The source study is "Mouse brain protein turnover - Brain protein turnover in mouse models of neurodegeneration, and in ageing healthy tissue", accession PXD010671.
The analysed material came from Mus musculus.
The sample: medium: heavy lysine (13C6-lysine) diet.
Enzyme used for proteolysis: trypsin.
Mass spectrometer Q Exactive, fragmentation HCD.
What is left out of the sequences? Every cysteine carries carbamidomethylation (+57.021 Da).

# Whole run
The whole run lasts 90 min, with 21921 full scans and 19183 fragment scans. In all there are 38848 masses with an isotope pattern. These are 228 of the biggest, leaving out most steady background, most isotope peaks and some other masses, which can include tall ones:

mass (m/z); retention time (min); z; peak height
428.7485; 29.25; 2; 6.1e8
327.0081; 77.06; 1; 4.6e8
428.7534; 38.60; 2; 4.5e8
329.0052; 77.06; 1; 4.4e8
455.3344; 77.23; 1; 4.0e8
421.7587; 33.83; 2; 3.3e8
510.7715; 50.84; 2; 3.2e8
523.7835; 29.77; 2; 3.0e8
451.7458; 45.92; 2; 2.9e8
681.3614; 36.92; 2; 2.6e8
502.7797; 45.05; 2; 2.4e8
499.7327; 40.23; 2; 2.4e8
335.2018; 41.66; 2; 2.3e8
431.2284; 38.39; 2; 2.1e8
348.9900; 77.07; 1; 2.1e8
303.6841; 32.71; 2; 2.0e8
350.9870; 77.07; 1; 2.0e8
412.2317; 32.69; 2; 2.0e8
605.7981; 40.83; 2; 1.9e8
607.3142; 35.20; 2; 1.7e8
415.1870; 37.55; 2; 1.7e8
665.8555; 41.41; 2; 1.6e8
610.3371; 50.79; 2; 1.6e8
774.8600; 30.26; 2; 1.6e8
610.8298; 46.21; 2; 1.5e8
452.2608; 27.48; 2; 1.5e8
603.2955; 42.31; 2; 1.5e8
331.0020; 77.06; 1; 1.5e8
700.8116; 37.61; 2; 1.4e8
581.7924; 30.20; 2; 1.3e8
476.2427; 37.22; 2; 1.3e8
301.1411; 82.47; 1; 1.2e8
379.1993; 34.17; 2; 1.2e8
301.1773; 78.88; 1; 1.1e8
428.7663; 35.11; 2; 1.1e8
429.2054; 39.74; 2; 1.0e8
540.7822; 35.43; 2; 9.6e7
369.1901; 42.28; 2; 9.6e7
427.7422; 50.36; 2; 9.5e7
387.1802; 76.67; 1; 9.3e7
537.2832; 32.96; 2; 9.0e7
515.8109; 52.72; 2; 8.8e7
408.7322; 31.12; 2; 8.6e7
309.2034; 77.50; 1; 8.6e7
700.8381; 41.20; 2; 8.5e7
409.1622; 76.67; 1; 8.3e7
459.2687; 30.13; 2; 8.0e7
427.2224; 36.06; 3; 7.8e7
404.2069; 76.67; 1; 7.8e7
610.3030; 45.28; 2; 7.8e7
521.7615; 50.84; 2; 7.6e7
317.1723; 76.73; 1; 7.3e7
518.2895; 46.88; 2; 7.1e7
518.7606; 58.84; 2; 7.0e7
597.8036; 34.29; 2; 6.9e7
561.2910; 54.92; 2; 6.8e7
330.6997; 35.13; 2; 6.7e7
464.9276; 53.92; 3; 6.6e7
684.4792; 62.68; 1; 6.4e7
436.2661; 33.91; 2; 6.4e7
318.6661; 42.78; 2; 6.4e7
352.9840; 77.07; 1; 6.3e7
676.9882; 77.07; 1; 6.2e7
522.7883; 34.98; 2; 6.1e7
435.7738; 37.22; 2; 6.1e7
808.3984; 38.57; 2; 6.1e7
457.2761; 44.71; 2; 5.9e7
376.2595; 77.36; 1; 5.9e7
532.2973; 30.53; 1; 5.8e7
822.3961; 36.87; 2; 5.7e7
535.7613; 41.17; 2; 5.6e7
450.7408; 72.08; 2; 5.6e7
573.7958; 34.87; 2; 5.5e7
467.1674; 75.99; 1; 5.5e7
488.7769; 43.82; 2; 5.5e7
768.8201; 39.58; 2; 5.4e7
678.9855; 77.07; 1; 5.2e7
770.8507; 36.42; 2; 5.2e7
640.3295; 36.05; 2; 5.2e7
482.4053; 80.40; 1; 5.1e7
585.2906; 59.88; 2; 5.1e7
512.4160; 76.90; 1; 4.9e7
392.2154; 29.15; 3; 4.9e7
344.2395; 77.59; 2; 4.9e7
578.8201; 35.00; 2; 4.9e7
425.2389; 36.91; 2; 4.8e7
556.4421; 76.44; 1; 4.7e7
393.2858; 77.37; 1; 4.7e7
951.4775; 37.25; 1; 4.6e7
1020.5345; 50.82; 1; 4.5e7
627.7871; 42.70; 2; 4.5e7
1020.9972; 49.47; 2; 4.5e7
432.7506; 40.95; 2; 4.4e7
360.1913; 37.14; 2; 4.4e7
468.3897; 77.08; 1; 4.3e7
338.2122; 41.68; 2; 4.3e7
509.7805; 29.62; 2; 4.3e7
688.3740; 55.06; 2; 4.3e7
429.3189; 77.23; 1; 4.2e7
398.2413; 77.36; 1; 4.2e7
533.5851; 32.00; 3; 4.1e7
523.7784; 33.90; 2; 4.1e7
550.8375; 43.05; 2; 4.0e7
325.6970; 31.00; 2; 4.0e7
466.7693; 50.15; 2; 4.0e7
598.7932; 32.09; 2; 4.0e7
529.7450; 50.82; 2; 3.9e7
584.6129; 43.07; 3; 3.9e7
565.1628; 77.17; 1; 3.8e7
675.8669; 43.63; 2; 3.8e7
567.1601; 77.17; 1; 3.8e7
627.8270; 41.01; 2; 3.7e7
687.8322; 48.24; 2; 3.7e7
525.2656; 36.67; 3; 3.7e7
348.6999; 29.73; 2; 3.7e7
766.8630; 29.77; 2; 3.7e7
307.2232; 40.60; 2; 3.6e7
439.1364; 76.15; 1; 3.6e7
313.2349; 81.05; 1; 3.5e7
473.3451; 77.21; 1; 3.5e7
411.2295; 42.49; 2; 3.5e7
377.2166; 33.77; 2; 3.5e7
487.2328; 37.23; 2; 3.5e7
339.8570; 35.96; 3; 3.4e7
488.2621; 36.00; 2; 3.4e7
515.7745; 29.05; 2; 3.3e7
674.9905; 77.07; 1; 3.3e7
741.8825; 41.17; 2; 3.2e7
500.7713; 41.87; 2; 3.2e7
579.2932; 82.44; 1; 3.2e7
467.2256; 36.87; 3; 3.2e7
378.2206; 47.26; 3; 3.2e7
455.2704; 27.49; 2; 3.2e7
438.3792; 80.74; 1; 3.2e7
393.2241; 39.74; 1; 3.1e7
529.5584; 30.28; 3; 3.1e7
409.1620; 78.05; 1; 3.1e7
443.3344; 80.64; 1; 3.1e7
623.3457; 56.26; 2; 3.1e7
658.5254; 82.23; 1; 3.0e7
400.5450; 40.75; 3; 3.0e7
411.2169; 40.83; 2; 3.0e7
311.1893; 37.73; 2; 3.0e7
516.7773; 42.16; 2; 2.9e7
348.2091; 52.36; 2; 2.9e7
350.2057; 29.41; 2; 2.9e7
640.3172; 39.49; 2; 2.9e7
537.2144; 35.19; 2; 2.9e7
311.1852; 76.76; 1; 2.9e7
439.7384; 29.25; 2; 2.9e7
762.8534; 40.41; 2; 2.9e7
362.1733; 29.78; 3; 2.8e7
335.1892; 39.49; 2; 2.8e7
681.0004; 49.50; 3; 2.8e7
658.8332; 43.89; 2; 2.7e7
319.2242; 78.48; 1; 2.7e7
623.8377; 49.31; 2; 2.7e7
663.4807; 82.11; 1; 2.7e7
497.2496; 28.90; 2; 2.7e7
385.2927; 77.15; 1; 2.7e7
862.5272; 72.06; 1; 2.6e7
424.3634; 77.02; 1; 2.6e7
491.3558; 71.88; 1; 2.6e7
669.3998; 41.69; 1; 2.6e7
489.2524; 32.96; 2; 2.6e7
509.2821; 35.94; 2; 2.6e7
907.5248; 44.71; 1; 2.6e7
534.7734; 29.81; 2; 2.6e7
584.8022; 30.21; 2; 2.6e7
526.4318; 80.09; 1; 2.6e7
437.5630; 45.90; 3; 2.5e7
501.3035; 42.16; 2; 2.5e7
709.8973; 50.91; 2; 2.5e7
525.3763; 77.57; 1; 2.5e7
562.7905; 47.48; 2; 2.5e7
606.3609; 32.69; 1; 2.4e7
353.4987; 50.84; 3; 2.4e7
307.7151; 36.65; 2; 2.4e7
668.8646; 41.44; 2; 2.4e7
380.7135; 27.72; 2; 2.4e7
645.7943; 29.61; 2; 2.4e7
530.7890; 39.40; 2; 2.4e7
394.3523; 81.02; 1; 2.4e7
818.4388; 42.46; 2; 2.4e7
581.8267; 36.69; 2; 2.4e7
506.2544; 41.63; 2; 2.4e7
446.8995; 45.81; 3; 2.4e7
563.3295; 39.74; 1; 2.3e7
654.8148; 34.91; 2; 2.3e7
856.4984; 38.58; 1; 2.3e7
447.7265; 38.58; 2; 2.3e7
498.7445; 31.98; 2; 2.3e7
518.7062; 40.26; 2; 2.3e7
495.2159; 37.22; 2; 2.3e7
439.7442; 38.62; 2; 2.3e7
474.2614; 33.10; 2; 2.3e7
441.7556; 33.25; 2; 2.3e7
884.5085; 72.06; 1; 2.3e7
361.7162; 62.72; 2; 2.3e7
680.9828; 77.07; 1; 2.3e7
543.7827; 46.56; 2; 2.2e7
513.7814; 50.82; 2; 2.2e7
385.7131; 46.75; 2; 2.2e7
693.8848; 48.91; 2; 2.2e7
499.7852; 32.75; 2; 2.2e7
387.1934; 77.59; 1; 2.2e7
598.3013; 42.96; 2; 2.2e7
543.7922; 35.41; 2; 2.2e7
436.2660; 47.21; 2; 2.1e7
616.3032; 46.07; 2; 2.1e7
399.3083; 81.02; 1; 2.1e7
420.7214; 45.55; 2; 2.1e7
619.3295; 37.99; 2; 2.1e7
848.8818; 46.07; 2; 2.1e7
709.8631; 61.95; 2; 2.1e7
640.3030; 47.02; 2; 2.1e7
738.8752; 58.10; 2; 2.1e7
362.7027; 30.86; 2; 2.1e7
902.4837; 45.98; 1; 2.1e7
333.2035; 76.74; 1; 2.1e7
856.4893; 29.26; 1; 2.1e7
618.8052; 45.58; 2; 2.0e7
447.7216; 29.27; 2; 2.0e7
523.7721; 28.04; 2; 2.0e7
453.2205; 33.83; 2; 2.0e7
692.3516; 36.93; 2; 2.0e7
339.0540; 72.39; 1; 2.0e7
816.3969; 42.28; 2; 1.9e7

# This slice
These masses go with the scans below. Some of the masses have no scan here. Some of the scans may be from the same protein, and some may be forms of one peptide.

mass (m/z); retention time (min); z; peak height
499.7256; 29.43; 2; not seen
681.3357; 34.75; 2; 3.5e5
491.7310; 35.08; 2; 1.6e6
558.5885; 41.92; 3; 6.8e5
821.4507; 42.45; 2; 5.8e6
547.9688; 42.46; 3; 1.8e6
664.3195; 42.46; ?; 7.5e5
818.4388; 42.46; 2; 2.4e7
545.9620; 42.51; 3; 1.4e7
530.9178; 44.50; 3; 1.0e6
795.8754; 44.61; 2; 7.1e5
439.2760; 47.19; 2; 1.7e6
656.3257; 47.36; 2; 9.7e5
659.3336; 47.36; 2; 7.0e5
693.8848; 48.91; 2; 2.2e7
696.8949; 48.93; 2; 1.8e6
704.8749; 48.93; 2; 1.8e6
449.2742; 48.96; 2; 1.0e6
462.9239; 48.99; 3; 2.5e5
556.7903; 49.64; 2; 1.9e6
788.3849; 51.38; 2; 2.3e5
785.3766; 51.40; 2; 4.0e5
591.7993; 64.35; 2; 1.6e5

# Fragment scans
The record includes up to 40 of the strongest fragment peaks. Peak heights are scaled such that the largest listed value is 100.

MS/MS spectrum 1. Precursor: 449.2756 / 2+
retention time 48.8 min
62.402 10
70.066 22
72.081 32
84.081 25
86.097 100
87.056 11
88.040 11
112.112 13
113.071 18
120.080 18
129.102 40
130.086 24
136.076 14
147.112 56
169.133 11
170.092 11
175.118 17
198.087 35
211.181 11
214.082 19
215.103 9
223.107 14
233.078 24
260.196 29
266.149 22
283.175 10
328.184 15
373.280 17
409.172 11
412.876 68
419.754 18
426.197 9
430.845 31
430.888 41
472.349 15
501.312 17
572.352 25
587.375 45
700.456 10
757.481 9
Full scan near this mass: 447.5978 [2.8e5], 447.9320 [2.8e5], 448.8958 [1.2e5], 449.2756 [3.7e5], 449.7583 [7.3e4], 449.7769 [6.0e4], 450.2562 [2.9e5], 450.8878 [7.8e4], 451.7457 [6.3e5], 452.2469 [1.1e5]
Possible peptides:
  (+26)-NGLDVLLK [0.85]
  something else [0.15]
Interpreted peaks:
| m/z | ion |
|---|---|
| 86.097 | imm L/I |
| 147.112 | y1 |
| 587.375 | y5 |
| 129.102 | y1-H2O |
| 198.087 | b2 |
| 72.081 | imm V |
| 260.196 | y2 |
| 84.081 | imm K-NH3 |
| 130.086 | y1-NH3 |
| 113.071 | a1 |
| 373.280 | y3 |
| 328.184 | internal LDV |
| 472.349 | y4 |
| 87.056 | imm N |
| 409.172 | b4-NH3 |
| 170.092 | a2 |
| 88.040 | imm D |
| 700.456 | y6 |
| 283.175 | a3 |
| 215.103 | internal DV |
| 426.197 | b4 |
| 757.481 | y7 |

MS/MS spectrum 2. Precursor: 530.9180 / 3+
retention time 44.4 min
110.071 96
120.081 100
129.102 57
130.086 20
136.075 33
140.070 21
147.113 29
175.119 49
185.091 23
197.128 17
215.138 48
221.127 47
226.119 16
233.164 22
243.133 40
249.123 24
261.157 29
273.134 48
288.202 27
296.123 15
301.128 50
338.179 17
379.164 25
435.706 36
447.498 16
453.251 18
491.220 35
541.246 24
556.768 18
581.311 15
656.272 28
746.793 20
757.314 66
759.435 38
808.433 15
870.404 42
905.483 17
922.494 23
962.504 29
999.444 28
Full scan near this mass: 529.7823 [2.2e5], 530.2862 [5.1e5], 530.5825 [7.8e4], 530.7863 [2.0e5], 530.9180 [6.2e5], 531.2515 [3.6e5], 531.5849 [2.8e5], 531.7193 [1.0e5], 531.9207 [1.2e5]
Possible peptides:
  ETTFLEITDNHDR [0.99]
Interpreted peaks:
| m/z | ion |
|---|---|
| 120.081 | imm F |
| 110.071 | imm H |
| 757.314 | y6 |
| 175.119 | y1 |
| 215.138 | internal IT |
| 221.127 | internal TF-CO |
| 870.404 | y7 |
| 243.133 | internal LE |
| 435.706 | y7 2+ |
| 491.220 | y8-H2O 2+ |
| 261.157 | internal FL |
| 656.272 | y5 |
| 999.444 | y8 |
| 379.164 | y6 2+ |
| 541.246 | y4 |
| 249.123 | internal TF |
| 233.164 | internal FL-CO |
| 556.768 | y9 2+ |
| 197.128 | internal IT-H2O |

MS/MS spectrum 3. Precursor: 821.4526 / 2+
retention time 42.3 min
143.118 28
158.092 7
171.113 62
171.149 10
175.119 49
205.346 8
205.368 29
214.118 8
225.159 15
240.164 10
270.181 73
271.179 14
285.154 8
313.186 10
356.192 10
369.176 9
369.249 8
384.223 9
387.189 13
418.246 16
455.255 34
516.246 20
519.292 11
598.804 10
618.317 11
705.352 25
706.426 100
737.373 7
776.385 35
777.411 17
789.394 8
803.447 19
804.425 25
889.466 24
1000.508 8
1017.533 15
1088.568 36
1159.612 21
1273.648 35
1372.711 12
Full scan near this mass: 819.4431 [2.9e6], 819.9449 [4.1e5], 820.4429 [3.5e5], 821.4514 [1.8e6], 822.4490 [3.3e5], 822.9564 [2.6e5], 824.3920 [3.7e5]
Possible peptides:
  AVVVNAAQLASYSQSK(+6) [0.99]
Interpreted peaks:
| m/z | ion |
|---|---|
| 270.181 | b3 |
| 171.113 | b2 |
| 1088.568 | y10 |
| 776.385 | y7 |
| 1273.648 | y12 |
| 455.255 | y4 |
| 143.118 | a2 |
| 705.352 | y6 |
| 889.466 | y8 |
| 1159.612 | y11 |
| 777.411 | y15-NH3 2+ |
| 1017.533 | y9 |
| 1372.711 | y13 |
| 618.317 | y5 |
| 313.186 | internal VVN |
| 240.164 | y2 |
| 356.192 | internal VNAA |
| 384.223 | internal VVNA |
| 214.118 | internal VN |
| 285.154 | internal VNA |
| 1000.508 | y9-NH3 |
| 369.249 | b4 |

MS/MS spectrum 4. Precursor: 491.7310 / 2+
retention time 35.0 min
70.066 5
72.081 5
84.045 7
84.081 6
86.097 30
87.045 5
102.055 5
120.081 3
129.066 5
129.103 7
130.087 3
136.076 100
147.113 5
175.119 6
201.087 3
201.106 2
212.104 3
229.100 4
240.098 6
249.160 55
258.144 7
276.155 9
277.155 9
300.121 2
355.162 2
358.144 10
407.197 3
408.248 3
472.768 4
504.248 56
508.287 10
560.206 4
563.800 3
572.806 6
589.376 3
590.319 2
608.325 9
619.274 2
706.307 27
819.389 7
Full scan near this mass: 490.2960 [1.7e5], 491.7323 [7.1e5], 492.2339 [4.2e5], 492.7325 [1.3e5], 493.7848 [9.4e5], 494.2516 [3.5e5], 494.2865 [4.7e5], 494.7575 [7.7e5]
Possible peptides:
  YLSDPMEK [0.99]
Interpreted peaks:
| m/z | ion |
|---|---|
| 136.076 | imm Y |
| 504.248 | y4 |
| 249.160 | a2 |
| 86.097 | imm L/I |
| 706.307 | y6 |
| 358.144 | internal PME |
| 277.155 | b2 |
| 276.155 | y2 |
| 819.389 | y7 |
| 84.045 | imm E-H2O |
| 129.103 | y1-H2O |
| 258.144 | y2-H2O |
| 84.081 | imm K-NH3 |
| 102.055 | imm E |
| 70.066 | imm P |
| 147.113 | y1 |
| 229.100 | internal PM |
| 130.087 | y1-NH3 |
| 407.197 | y3 |
| 201.106 | internal PM-CO |
| 619.274 | y5 |
| 300.121 | internal SDP |

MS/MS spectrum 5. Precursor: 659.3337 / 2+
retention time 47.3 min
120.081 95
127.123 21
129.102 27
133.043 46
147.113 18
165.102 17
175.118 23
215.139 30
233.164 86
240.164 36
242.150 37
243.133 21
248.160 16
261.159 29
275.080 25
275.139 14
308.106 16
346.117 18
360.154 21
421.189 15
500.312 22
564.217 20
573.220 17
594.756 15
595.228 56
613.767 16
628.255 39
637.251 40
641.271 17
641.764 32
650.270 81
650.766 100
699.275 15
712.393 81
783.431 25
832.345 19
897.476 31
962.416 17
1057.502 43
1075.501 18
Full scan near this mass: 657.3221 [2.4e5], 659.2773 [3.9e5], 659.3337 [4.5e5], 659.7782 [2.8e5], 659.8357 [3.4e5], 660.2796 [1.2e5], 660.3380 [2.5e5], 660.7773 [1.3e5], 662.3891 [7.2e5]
Possible peptides:
  IFCNAPDFISK(+6) [0.99]
Interpreted peaks:
| m/z | ion |
|---|---|
| 120.081 | imm F |
| 233.164 | a2 |
| 712.393 | y6 |
| 133.043 | imm C(cam) |
| 1057.502 | y9 |
| 240.164 | y2 |
| 897.476 | y8 |
| 261.159 | b2 |
| 783.431 | y7 |
| 500.312 | y4 |
| 360.154 | internal PDF |
| 346.117 | internal CNA |
| 421.189 | b3 |

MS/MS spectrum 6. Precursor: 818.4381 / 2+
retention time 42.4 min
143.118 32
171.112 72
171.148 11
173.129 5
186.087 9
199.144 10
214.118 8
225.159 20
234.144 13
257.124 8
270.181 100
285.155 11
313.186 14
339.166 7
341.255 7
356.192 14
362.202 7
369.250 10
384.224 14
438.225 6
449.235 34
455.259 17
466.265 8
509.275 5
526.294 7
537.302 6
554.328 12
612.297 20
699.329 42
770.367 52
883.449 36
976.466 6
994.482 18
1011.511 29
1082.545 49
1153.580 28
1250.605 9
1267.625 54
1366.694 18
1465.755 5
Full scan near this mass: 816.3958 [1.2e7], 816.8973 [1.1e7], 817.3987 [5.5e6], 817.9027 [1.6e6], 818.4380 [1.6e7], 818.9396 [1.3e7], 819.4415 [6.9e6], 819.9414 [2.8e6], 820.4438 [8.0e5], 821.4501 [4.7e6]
Compared with scan 3, this peptide measures about 6.03 Da lighter. Shared peaks include scan 3's b2, b3 and b4. Shifted by that mass: scan 3's y4 to 449.235, y5 to 612.297, y6 to 699.329, y7 to 770.367, y8 to 883.449.
Possible peptides:
  AVVVNAAQLASYSQSK [0.99]
Interpreted peaks:
| m/z | ion |
|---|---|
| 270.181 | b3 |
| 171.112 | b2 |
| 1267.625 | y12 |
| 770.367 | y7 |
| 1082.545 | y10 |
| 699.329 | y6 |
| 883.449 | y8 |
| 449.235 | y4 |
| 143.118 | a2 |
| 1011.511 | y9 |
| 1153.580 | y11 |
| 612.297 | y5 |
| 994.482 | y9-NH3 |
| 1366.694 | y13 |
| 313.186 | internal VVN |
| 384.224 | internal VVNA |
| 356.192 | internal VNAA |
| 234.144 | y2 |
| 554.328 | b6 |
| 285.155 | internal VNA |
| 171.148 | internal VV-CO |
| 369.250 | b4 |
| 199.144 | internal VV |
| 1250.605 | y12-NH3 |
| 186.087 | internal NA |
| 214.118 | internal VN |
| 257.124 | internal NAA |
| 466.265 | b5-NH3 |
| 362.202 | y3 |
| 341.255 | a4 |
| 537.302 | b6-NH3 |
| 1465.755 | y14 |

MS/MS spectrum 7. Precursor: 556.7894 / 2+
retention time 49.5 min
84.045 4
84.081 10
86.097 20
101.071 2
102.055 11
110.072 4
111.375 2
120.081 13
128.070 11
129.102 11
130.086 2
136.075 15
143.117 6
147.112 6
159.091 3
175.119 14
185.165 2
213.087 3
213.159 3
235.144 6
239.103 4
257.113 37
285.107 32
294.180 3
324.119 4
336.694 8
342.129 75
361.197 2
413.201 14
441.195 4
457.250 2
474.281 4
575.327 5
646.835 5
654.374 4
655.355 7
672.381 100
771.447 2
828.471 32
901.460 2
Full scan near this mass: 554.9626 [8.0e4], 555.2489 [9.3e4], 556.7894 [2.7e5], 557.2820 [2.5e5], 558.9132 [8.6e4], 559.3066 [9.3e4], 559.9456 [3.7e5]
Possible peptides:
  (+26)-EEGVPTLWR [0.90]
Interpreted peaks:
| m/z | ion |
|---|---|
| 672.381 | y5 |
| 342.129 | b3 |
| 257.113 | a2 |
| 828.471 | y7 |
| 285.107 | b2 |
| 86.097 | imm L/I |
| 413.201 | a4 |
| 175.119 | y1 |
| 128.070 | a1 |
| 102.055 | imm E |
| 336.694 | y5 2+ |
| 655.355 | y5-NH3 |
| 575.327 | y4 |
| 84.045 | imm E-H2O |
| 654.374 | y5-H2O |
| 324.119 | b3-H2O |
| 474.281 | y3 |
| 441.195 | b4 |
| 159.091 | imm W |
| 361.197 | y2 |
| 771.447 | y6 |
| 457.250 | y3-NH3 |

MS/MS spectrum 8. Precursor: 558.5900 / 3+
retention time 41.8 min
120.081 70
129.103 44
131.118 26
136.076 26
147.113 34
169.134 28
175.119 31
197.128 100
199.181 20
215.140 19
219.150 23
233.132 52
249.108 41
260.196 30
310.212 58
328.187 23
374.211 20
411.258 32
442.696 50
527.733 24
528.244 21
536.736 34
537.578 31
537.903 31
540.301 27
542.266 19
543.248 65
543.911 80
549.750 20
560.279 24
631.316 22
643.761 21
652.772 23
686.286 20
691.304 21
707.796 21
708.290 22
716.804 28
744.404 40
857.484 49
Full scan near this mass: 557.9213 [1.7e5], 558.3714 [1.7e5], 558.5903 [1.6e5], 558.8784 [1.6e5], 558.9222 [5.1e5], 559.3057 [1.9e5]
Possible peptides:
  LQQVTFEVPTCEGK with a calcium ion in place of two protons (+37.947 Da) (unlocalised) [0.40]
  LSSENYFSQENDLK [0.05]
  something else [0.55]
Interpreted peaks for the first candidate:
| m/z | ion |
|---|---|
| 120.081 | imm F |
| 129.103 | y1-H2O |
| 147.113 | y1 |
| 716.804 | y12 2+ |
| 652.772 | y11 2+ |
| 708.290 | y12-NH3 2+ |
| 691.304 | y6 |
| 707.796 | y12-H2O 2+ |
| 643.761 | y11-H2O 2+ |

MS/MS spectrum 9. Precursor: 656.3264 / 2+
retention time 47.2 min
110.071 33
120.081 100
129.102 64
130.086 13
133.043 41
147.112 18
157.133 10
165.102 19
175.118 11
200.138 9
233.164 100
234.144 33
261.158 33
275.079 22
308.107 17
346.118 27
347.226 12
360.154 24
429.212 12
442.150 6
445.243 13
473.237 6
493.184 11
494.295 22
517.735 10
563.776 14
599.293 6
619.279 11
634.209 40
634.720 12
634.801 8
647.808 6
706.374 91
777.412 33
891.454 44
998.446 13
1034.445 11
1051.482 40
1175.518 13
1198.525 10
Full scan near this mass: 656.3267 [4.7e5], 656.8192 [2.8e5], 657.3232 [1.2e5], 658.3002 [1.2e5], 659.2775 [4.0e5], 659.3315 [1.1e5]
Against scan 5, this peptide measures about 6.01 Da lighter. Recurring here: that scan's b2. Shifted by that mass: that scan's y2 to 234.144, y4 to 494.295, y6 to 706.374, y7 to 777.412, y8 to 891.454.
Possible peptides:
  IFCNAPDFISK [0.99]
Interpreted peaks:
| m/z | ion |
|---|---|
| 233.164 | a2 |
| 120.081 | imm F |
| 706.374 | y6 |
| 129.102 | y1-H2O |
| 891.454 | y8 |
| 133.043 | imm C(cam) |
| 1051.482 | y9 |
| 777.412 | y7 |
| 234.144 | y2 |
| 261.158 | b2 |
| 346.118 | internal CNA |
| 360.154 | internal PDF |
| 275.079 | internal CN |
| 494.295 | y4 |
| 147.112 | y1 |
| 308.107 | internal FC |
| 130.086 | y1-NH3 |
| 347.226 | y3 |
| 493.184 | internal FCNA |
| 517.735 | y9-NH3 2+ |
| 647.808 | prec-NH3 2+ |
| 473.237 | internal PDFI |

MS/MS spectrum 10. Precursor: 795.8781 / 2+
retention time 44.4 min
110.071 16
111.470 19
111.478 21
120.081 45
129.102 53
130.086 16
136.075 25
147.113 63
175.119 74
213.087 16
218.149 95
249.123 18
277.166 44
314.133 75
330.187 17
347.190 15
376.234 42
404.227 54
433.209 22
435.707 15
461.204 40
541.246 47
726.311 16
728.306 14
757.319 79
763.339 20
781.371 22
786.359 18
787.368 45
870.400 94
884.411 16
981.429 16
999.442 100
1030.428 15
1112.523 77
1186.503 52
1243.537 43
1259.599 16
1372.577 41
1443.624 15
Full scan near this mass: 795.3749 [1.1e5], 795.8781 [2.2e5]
Same neutral mass as scan 2, at another charge and at about the same time. Shared peaks include that scan's y1, y4, y6, y7, y7 2+ and y8.
Possible peptides:
  ETTFLEITDNHDR [0.99]
Interpreted peaks:
| m/z | ion |
|---|---|
| 999.442 | y8 |
| 870.400 | y7 |
| 757.319 | y6 |
| 1112.523 | y9 |
| 314.133 | b3-H2O |
| 175.119 | y1 |
| 541.246 | y4 |
| 787.368 | prec-NH3 2+ |
| 120.081 | imm F |
| 461.204 | b4-H2O |
| 249.123 | internal TF |
| 213.087 | b2-H2O |
| 1259.599 | y10 |
| 981.429 | y8-H2O |
| 110.071 | imm H |
| 435.707 | y7 2+ |

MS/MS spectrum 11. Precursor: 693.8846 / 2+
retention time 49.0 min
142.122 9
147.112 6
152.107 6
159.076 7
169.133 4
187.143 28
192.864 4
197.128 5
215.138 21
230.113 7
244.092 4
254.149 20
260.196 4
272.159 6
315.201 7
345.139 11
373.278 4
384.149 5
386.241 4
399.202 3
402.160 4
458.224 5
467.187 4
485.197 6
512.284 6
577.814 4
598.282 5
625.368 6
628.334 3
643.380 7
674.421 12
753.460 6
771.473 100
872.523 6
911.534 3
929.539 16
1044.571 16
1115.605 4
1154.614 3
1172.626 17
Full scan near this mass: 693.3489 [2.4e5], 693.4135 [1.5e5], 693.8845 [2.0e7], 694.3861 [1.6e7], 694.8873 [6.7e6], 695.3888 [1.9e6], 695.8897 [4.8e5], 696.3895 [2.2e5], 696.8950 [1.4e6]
Possible peptides:
  LTGADGTPPGFLLK [0.99]
Interpreted peaks:
| m/z | ion |
|---|---|
| 771.473 | y7 |
| 187.143 | a2 |
| 215.138 | b2 |
| 254.149 | b3-H2O |
| 1172.626 | y12 |
| 1044.571 | y10 |
| 929.539 | y9 |
| 674.421 | y6 |
| 345.139 | internal TGAD |
| 230.113 | internal TGA |
| 159.076 | internal TG |
| 272.159 | b3 |
| 512.284 | internal PPGFL |
| 872.523 | y8 |
| 147.112 | y1 |
| 625.368 | internal PPGFLL |
| 197.128 | b2-H2O |
| 598.282 | b7-H2O |
| 458.224 | b5 |
| 260.196 | y2 |
| 386.241 | y7 2+ |
| 373.278 | y3 |
| 577.814 | y12-H2O 2+ |
| 244.092 | internal GAD |
| 1115.605 | y11 |
| 911.534 | y9-H2O |
| 1154.614 | y12-H2O |
| 628.334 | y13-H2O 2+ |
| 399.202 | internal PPGF |

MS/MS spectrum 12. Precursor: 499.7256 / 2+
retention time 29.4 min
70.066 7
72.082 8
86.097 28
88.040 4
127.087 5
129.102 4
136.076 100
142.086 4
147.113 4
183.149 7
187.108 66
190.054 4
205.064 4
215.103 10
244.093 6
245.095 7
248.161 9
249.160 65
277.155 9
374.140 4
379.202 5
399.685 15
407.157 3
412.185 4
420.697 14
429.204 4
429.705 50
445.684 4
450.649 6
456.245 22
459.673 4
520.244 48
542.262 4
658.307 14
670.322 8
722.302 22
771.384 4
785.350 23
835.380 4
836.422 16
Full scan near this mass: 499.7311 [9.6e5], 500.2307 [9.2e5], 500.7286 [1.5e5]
Compared with scan 4, this peptide measures about 15.99 Da heavier. Shared peaks include that scan's b2 and y1. Moved by the same mass: scan 4's y4 to 520.244, y6 to 722.302, y7 to 835.380.
Possible peptides:
  YLSDPM(ox)EK [0.95]
Interpreted peaks:
| m/z | ion |
|---|---|
| 136.076 | imm Y |
| 249.160 | a2 |
| 520.244 | y4 |
| 86.097 | imm L/I |
| 722.302 | y6 |
| 456.245 | y4-CH4SO |
| 658.307 | y6-CH4SO |
| 277.155 | b2 |
| 245.095 | internal PM(ox) |
| 70.066 | imm P |
| 835.380 | y7 |
| 88.040 | imm D |
| 374.140 | internal PM(ox)E |
| 129.102 | y1-H2O |
| 147.113 | y1 |
| 771.384 | y7-CH4SO |

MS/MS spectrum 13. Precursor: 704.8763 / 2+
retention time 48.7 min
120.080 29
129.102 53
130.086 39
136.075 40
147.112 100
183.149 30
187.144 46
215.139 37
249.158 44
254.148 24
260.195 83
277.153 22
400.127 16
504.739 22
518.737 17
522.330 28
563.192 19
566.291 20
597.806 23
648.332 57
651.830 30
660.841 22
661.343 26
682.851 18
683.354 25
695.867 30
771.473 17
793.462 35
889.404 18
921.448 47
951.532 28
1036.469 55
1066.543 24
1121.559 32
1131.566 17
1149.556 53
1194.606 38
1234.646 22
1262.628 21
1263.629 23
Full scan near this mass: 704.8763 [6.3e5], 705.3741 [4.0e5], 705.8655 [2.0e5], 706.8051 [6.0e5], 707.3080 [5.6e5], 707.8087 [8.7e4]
Relative to scan 11, the neutral mass is about 21.98 Da heavier. Recurring here: scan 11's b2, y1, y2 and y7. Shifted by that mass: scan 11's y10 to 1066.543, y12 to 1194.606.
Possible peptides:
  LTGADGTPPGFLLK with a sodium ion in place of a proton (+21.982 Da); the site is not settled [0.90]
Interpreted peaks:
| m/z | ion |
|---|---|
| 147.112 | y1 |
| 260.195 | y2 |
| 648.332 | y13 2+ |
| 1036.469 | b11 |
| 1149.556 | b12 |
| 129.102 | y1-H2O |
| 187.144 | a2 |
| 130.086 | y1-NH3 |
| 1194.606 | y12 |
| 215.139 | b2 |
| 1121.559 | a12 |
| 695.867 | prec-H2O 2+ |
| 120.080 | imm F |
| 1066.543 | y10 |
| 254.148 | b3-H2O |
| 1263.629 | b13 iso1 |
| 597.806 | y12 2+ |
| 1234.646 | a13 |
| 1262.628 | b13 |
| 889.404 | b10 |
| 771.473 | y7 |

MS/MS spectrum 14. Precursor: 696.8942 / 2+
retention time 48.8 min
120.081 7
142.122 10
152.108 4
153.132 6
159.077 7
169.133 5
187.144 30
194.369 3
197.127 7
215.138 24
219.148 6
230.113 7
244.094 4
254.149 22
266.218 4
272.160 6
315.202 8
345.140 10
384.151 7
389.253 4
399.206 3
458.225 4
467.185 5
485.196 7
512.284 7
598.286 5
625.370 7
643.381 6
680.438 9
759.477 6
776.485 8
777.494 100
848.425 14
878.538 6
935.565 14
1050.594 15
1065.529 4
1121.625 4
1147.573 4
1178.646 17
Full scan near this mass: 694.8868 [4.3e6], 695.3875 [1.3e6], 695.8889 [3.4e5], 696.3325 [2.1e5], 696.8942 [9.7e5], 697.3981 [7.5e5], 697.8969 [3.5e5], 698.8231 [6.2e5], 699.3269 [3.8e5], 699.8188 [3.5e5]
Against scan 11, the neutral mass is about 6.02 Da heavier. The peaks in common include scan 11's b2, b3 and b5. Moved by the same mass, divided by the ion's charge: that scan's y1 to 153.132, y2 to 266.218, y6 to 680.438, y7 to 777.494, y7 2+ to 389.253.
Possible peptides:
  LTGADGTPPGFLLK(+6) [0.99]
Interpreted peaks:
| m/z | ion |
|---|---|
| 777.494 | y7 |
| 187.144 | a2 |
| 215.138 | b2 |
| 254.149 | b3-H2O |
| 1178.646 | y12 |
| 1050.594 | y10 |
| 935.565 | y9 |
| 345.140 | internal TGAD |
| 680.438 | y6 |
| 159.077 | internal TG |
| 120.081 | imm F |
| 625.370 | internal PPGFLL |
| 512.284 | internal PPGFL |
| 230.113 | internal TGA |
| 197.127 | b2-H2O |
| 272.160 | b3 |
| 878.538 | y8 |
| 153.132 | y1 |
| 598.286 | b7-H2O |
| 266.218 | y2 |
| 244.094 | internal GAD |
| 1121.625 | y11 |
| 458.225 | b5 |
| 389.253 | y7 2+ |

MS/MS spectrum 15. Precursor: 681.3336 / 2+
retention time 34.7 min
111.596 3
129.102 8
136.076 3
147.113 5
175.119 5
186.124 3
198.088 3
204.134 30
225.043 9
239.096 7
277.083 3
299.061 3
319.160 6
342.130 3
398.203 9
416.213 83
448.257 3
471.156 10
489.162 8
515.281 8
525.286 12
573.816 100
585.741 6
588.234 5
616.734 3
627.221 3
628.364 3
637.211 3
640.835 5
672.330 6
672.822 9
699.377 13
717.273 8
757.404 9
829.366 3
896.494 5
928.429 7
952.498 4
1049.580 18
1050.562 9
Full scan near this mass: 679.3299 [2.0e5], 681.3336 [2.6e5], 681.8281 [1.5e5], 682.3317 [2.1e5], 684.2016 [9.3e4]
Possible peptides:
  QTEM(ox)VELVPN(deam)GK [0.99]
Interpreted peaks:
| m/z | ion |
|---|---|
| 416.213 | y4 |
| 204.134 | y2 |
| 398.203 | y4-H2O |
| 672.822 | prec-NH3 2+ |
| 757.404 | y7 |
| 489.162 | b4-NH3 |
| 129.102 | y1-H2O |
| 515.281 | y5 |
| 717.273 | b6-NH3 |
| 319.160 | y3 |
| 672.330 | prec-H2O 2+ |
| 588.234 | b5-NH3 |
| 147.113 | y1 |
| 186.124 | y2-H2O |
| 342.130 | b3-NH3 |
| 628.364 | y6 |
| 829.366 | b7-H2O |
| 277.083 | internal EM(ox) |

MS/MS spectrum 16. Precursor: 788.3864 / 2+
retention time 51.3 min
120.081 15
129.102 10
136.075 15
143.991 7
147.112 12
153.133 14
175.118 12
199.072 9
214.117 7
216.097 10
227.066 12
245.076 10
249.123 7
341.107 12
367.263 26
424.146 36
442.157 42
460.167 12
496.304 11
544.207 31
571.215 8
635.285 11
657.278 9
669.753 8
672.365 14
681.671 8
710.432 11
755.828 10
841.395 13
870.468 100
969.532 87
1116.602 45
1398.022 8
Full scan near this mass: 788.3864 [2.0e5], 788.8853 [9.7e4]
Possible peptides:
  EDNTFVCTLETLK(+6) [0.99]
Interpreted peaks:
| m/z | ion |
|---|---|
| 870.468 | y7 |
| 969.532 | y8 |
| 1116.602 | y9 |
| 442.157 | b4-H2O |
| 367.263 | y3 |
| 120.081 | imm F |
| 153.133 | y1 |
| 227.066 | b2-H2O |
| 460.167 | b4 |
| 341.107 | b3-H2O |
| 496.304 | y4 |
| 710.432 | y6 |
| 216.097 | internal NT |
| 245.076 | b2 |
| 249.123 | internal TF |

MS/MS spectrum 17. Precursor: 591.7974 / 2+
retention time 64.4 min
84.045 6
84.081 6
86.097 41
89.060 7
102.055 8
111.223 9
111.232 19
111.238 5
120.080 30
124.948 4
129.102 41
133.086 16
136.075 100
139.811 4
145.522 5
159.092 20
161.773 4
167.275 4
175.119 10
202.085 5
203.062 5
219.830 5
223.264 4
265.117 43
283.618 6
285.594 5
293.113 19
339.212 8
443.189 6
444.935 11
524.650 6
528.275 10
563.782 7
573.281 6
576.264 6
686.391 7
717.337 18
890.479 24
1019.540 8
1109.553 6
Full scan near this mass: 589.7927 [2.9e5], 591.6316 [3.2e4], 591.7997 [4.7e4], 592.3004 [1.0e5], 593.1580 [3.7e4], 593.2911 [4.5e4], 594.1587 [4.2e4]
Possible peptides:
  YEGFFSLWK(+6) [0.35]
  something else [0.65]
Interpreted peaks:
| m/z | ion |
|---|---|
| 136.075 | imm Y |
| 265.117 | a2 |
| 86.097 | imm L/I |
| 120.080 | imm F |
| 890.479 | y7 |
| 159.092 | imm W |
| 293.113 | b2 |
| 1019.540 | y8 |
| 102.055 | imm E |
| 339.212 | y2 |
| 686.391 | y5 |
| 84.045 | imm E-H2O |

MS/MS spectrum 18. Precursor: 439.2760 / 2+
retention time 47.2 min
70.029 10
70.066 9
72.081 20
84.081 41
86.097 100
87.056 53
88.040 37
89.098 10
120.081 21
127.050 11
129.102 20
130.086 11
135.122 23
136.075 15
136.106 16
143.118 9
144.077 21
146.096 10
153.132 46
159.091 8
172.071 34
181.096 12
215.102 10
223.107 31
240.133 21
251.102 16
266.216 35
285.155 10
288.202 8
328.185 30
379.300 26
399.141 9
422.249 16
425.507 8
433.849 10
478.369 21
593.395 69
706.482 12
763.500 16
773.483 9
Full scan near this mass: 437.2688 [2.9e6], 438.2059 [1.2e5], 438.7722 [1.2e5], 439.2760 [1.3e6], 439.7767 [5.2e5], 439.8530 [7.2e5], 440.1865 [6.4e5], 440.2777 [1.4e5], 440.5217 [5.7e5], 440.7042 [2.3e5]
Possible peptides:
  NGLDVLLK(+6) [0.99]
Interpreted peaks:
| m/z | ion |
|---|---|
| 86.097 | imm L/I |
| 593.395 | y5 |
| 87.056 | a1 |
| 153.132 | y1 |
| 88.040 | imm D |
| 266.216 | y2 |
| 172.071 | b2 |
| 328.185 | internal LDV |
| 379.300 | y3 |
| 135.122 | y1-H2O |
| 144.077 | a2 |
| 478.369 | y4 |
| 72.081 | imm V |
| 136.106 | y1-NH3 |
| 763.500 | y7 |
| 706.482 | y6 |
| 285.155 | b3 |
| 215.102 | internal DV |

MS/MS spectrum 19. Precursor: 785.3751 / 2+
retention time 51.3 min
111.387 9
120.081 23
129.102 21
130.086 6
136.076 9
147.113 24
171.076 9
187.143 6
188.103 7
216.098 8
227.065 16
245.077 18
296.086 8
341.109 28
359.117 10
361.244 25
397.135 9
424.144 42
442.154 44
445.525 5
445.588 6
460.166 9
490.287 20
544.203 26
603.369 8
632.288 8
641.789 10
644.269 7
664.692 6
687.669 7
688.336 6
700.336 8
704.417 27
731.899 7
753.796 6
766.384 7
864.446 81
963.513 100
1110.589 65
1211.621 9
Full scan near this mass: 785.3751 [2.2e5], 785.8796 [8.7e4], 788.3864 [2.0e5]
Compared with scan 16, the neutral mass is about 6.02 Da lighter. Recurring here: that scan's b2 and b4. Shifted by that mass: that scan's y1 to 147.113, y3 to 361.244, y4 to 490.287, y6 to 704.417, y7 to 864.446.
Possible peptides:
  EDNTFVCTLETLK [0.99]
Interpreted peaks:
| m/z | ion |
|---|---|
| 963.513 | y8 |
| 864.446 | y7 |
| 1110.589 | y9 |
| 442.154 | b4-H2O |
| 341.109 | b3-H2O |
| 704.417 | y6 |
| 361.244 | y3 |
| 147.113 | y1 |
| 120.081 | imm F |
| 129.102 | y1-H2O |
| 490.287 | y4 |
| 245.077 | b2 |
| 227.065 | b2-H2O |
| 359.117 | b3 |
| 460.166 | b4 |
| 1211.621 | y10 |
| 216.098 | internal NT |
| 603.369 | y5 |
| 188.103 | internal NT-CO |
| 130.086 | y1-NH3 |

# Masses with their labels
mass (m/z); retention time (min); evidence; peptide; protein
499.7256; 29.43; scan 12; YLSDPM(ox)EK; Synpr
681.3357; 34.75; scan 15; QTEM(ox)VELVPN(deam)GK; Slc38a3
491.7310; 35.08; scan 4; YLSDPMEK; Synpr
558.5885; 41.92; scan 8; LQQVTFEVPTCEGK and a calcium ion in place of two protons (+37.947 Da), position not fixed by the fragments (only a guess); Synpr, if the peptide is right
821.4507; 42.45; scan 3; AVVVNAAQLASYSQSK(+6); Slc25a11
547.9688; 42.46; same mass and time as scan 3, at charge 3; AVVVNAAQLASYSQSK(+6); Slc25a11
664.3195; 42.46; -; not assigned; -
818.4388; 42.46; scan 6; AVVVNAAQLASYSQSK; Slc25a11
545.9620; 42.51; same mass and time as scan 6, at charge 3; AVVVNAAQLASYSQSK; Slc25a11
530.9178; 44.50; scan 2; ETTFLEITDNHDR; Kctd4
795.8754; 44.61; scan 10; ETTFLEITDNHDR; Kctd4
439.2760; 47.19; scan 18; NGLDVLLK(+6); Slc25a11
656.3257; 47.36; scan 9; IFCNAPDFISK; Kctd4
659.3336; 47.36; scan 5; IFCNAPDFISK(+6); Kctd4
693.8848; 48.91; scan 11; LTGADGTPPGFLLK; Slc25a11
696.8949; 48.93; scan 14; LTGADGTPPGFLLK(+6); Slc25a11
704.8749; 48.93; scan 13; LTGADGTPPGFLLK, carrying a sodium ion in place of a proton (+21.982 Da) at an undetermined site; Slc25a11
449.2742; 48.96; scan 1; (+26)-NGLDVLLK; Slc25a11
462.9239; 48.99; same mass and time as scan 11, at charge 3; LTGADGTPPGFLLK; Slc25a11
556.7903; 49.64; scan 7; (+26)-EEGVPTLWR; Slc25a11
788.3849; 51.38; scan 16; EDNTFVCTLETLK(+6); Kctd4
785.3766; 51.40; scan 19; EDNTFVCTLETLK; Kctd4
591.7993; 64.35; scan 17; YEGFFSLWK(+6) (only a guess); Slc25a11, if the peptide is right

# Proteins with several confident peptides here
- Scans 1, 3, 6, 7, 11, 13, 14 and 18: 4 peptides of Mitochondrial 2-oxoglutarate/malate carrier protein (Slc25a11, Q9CR62). These scans cover residues 109-122, 174-182, 191-206 and 261-268 of its 314 residues. Scan 17 may belong here too.
- Scans 2, 5, 9, 10, 16 and 19: 3 peptides of BTB/POZ domain-containing protein KCTD4 (Kctd4, Q9D7X1). These scans cover residues 139-151, 157-167 and 212-224 of its 259 residues.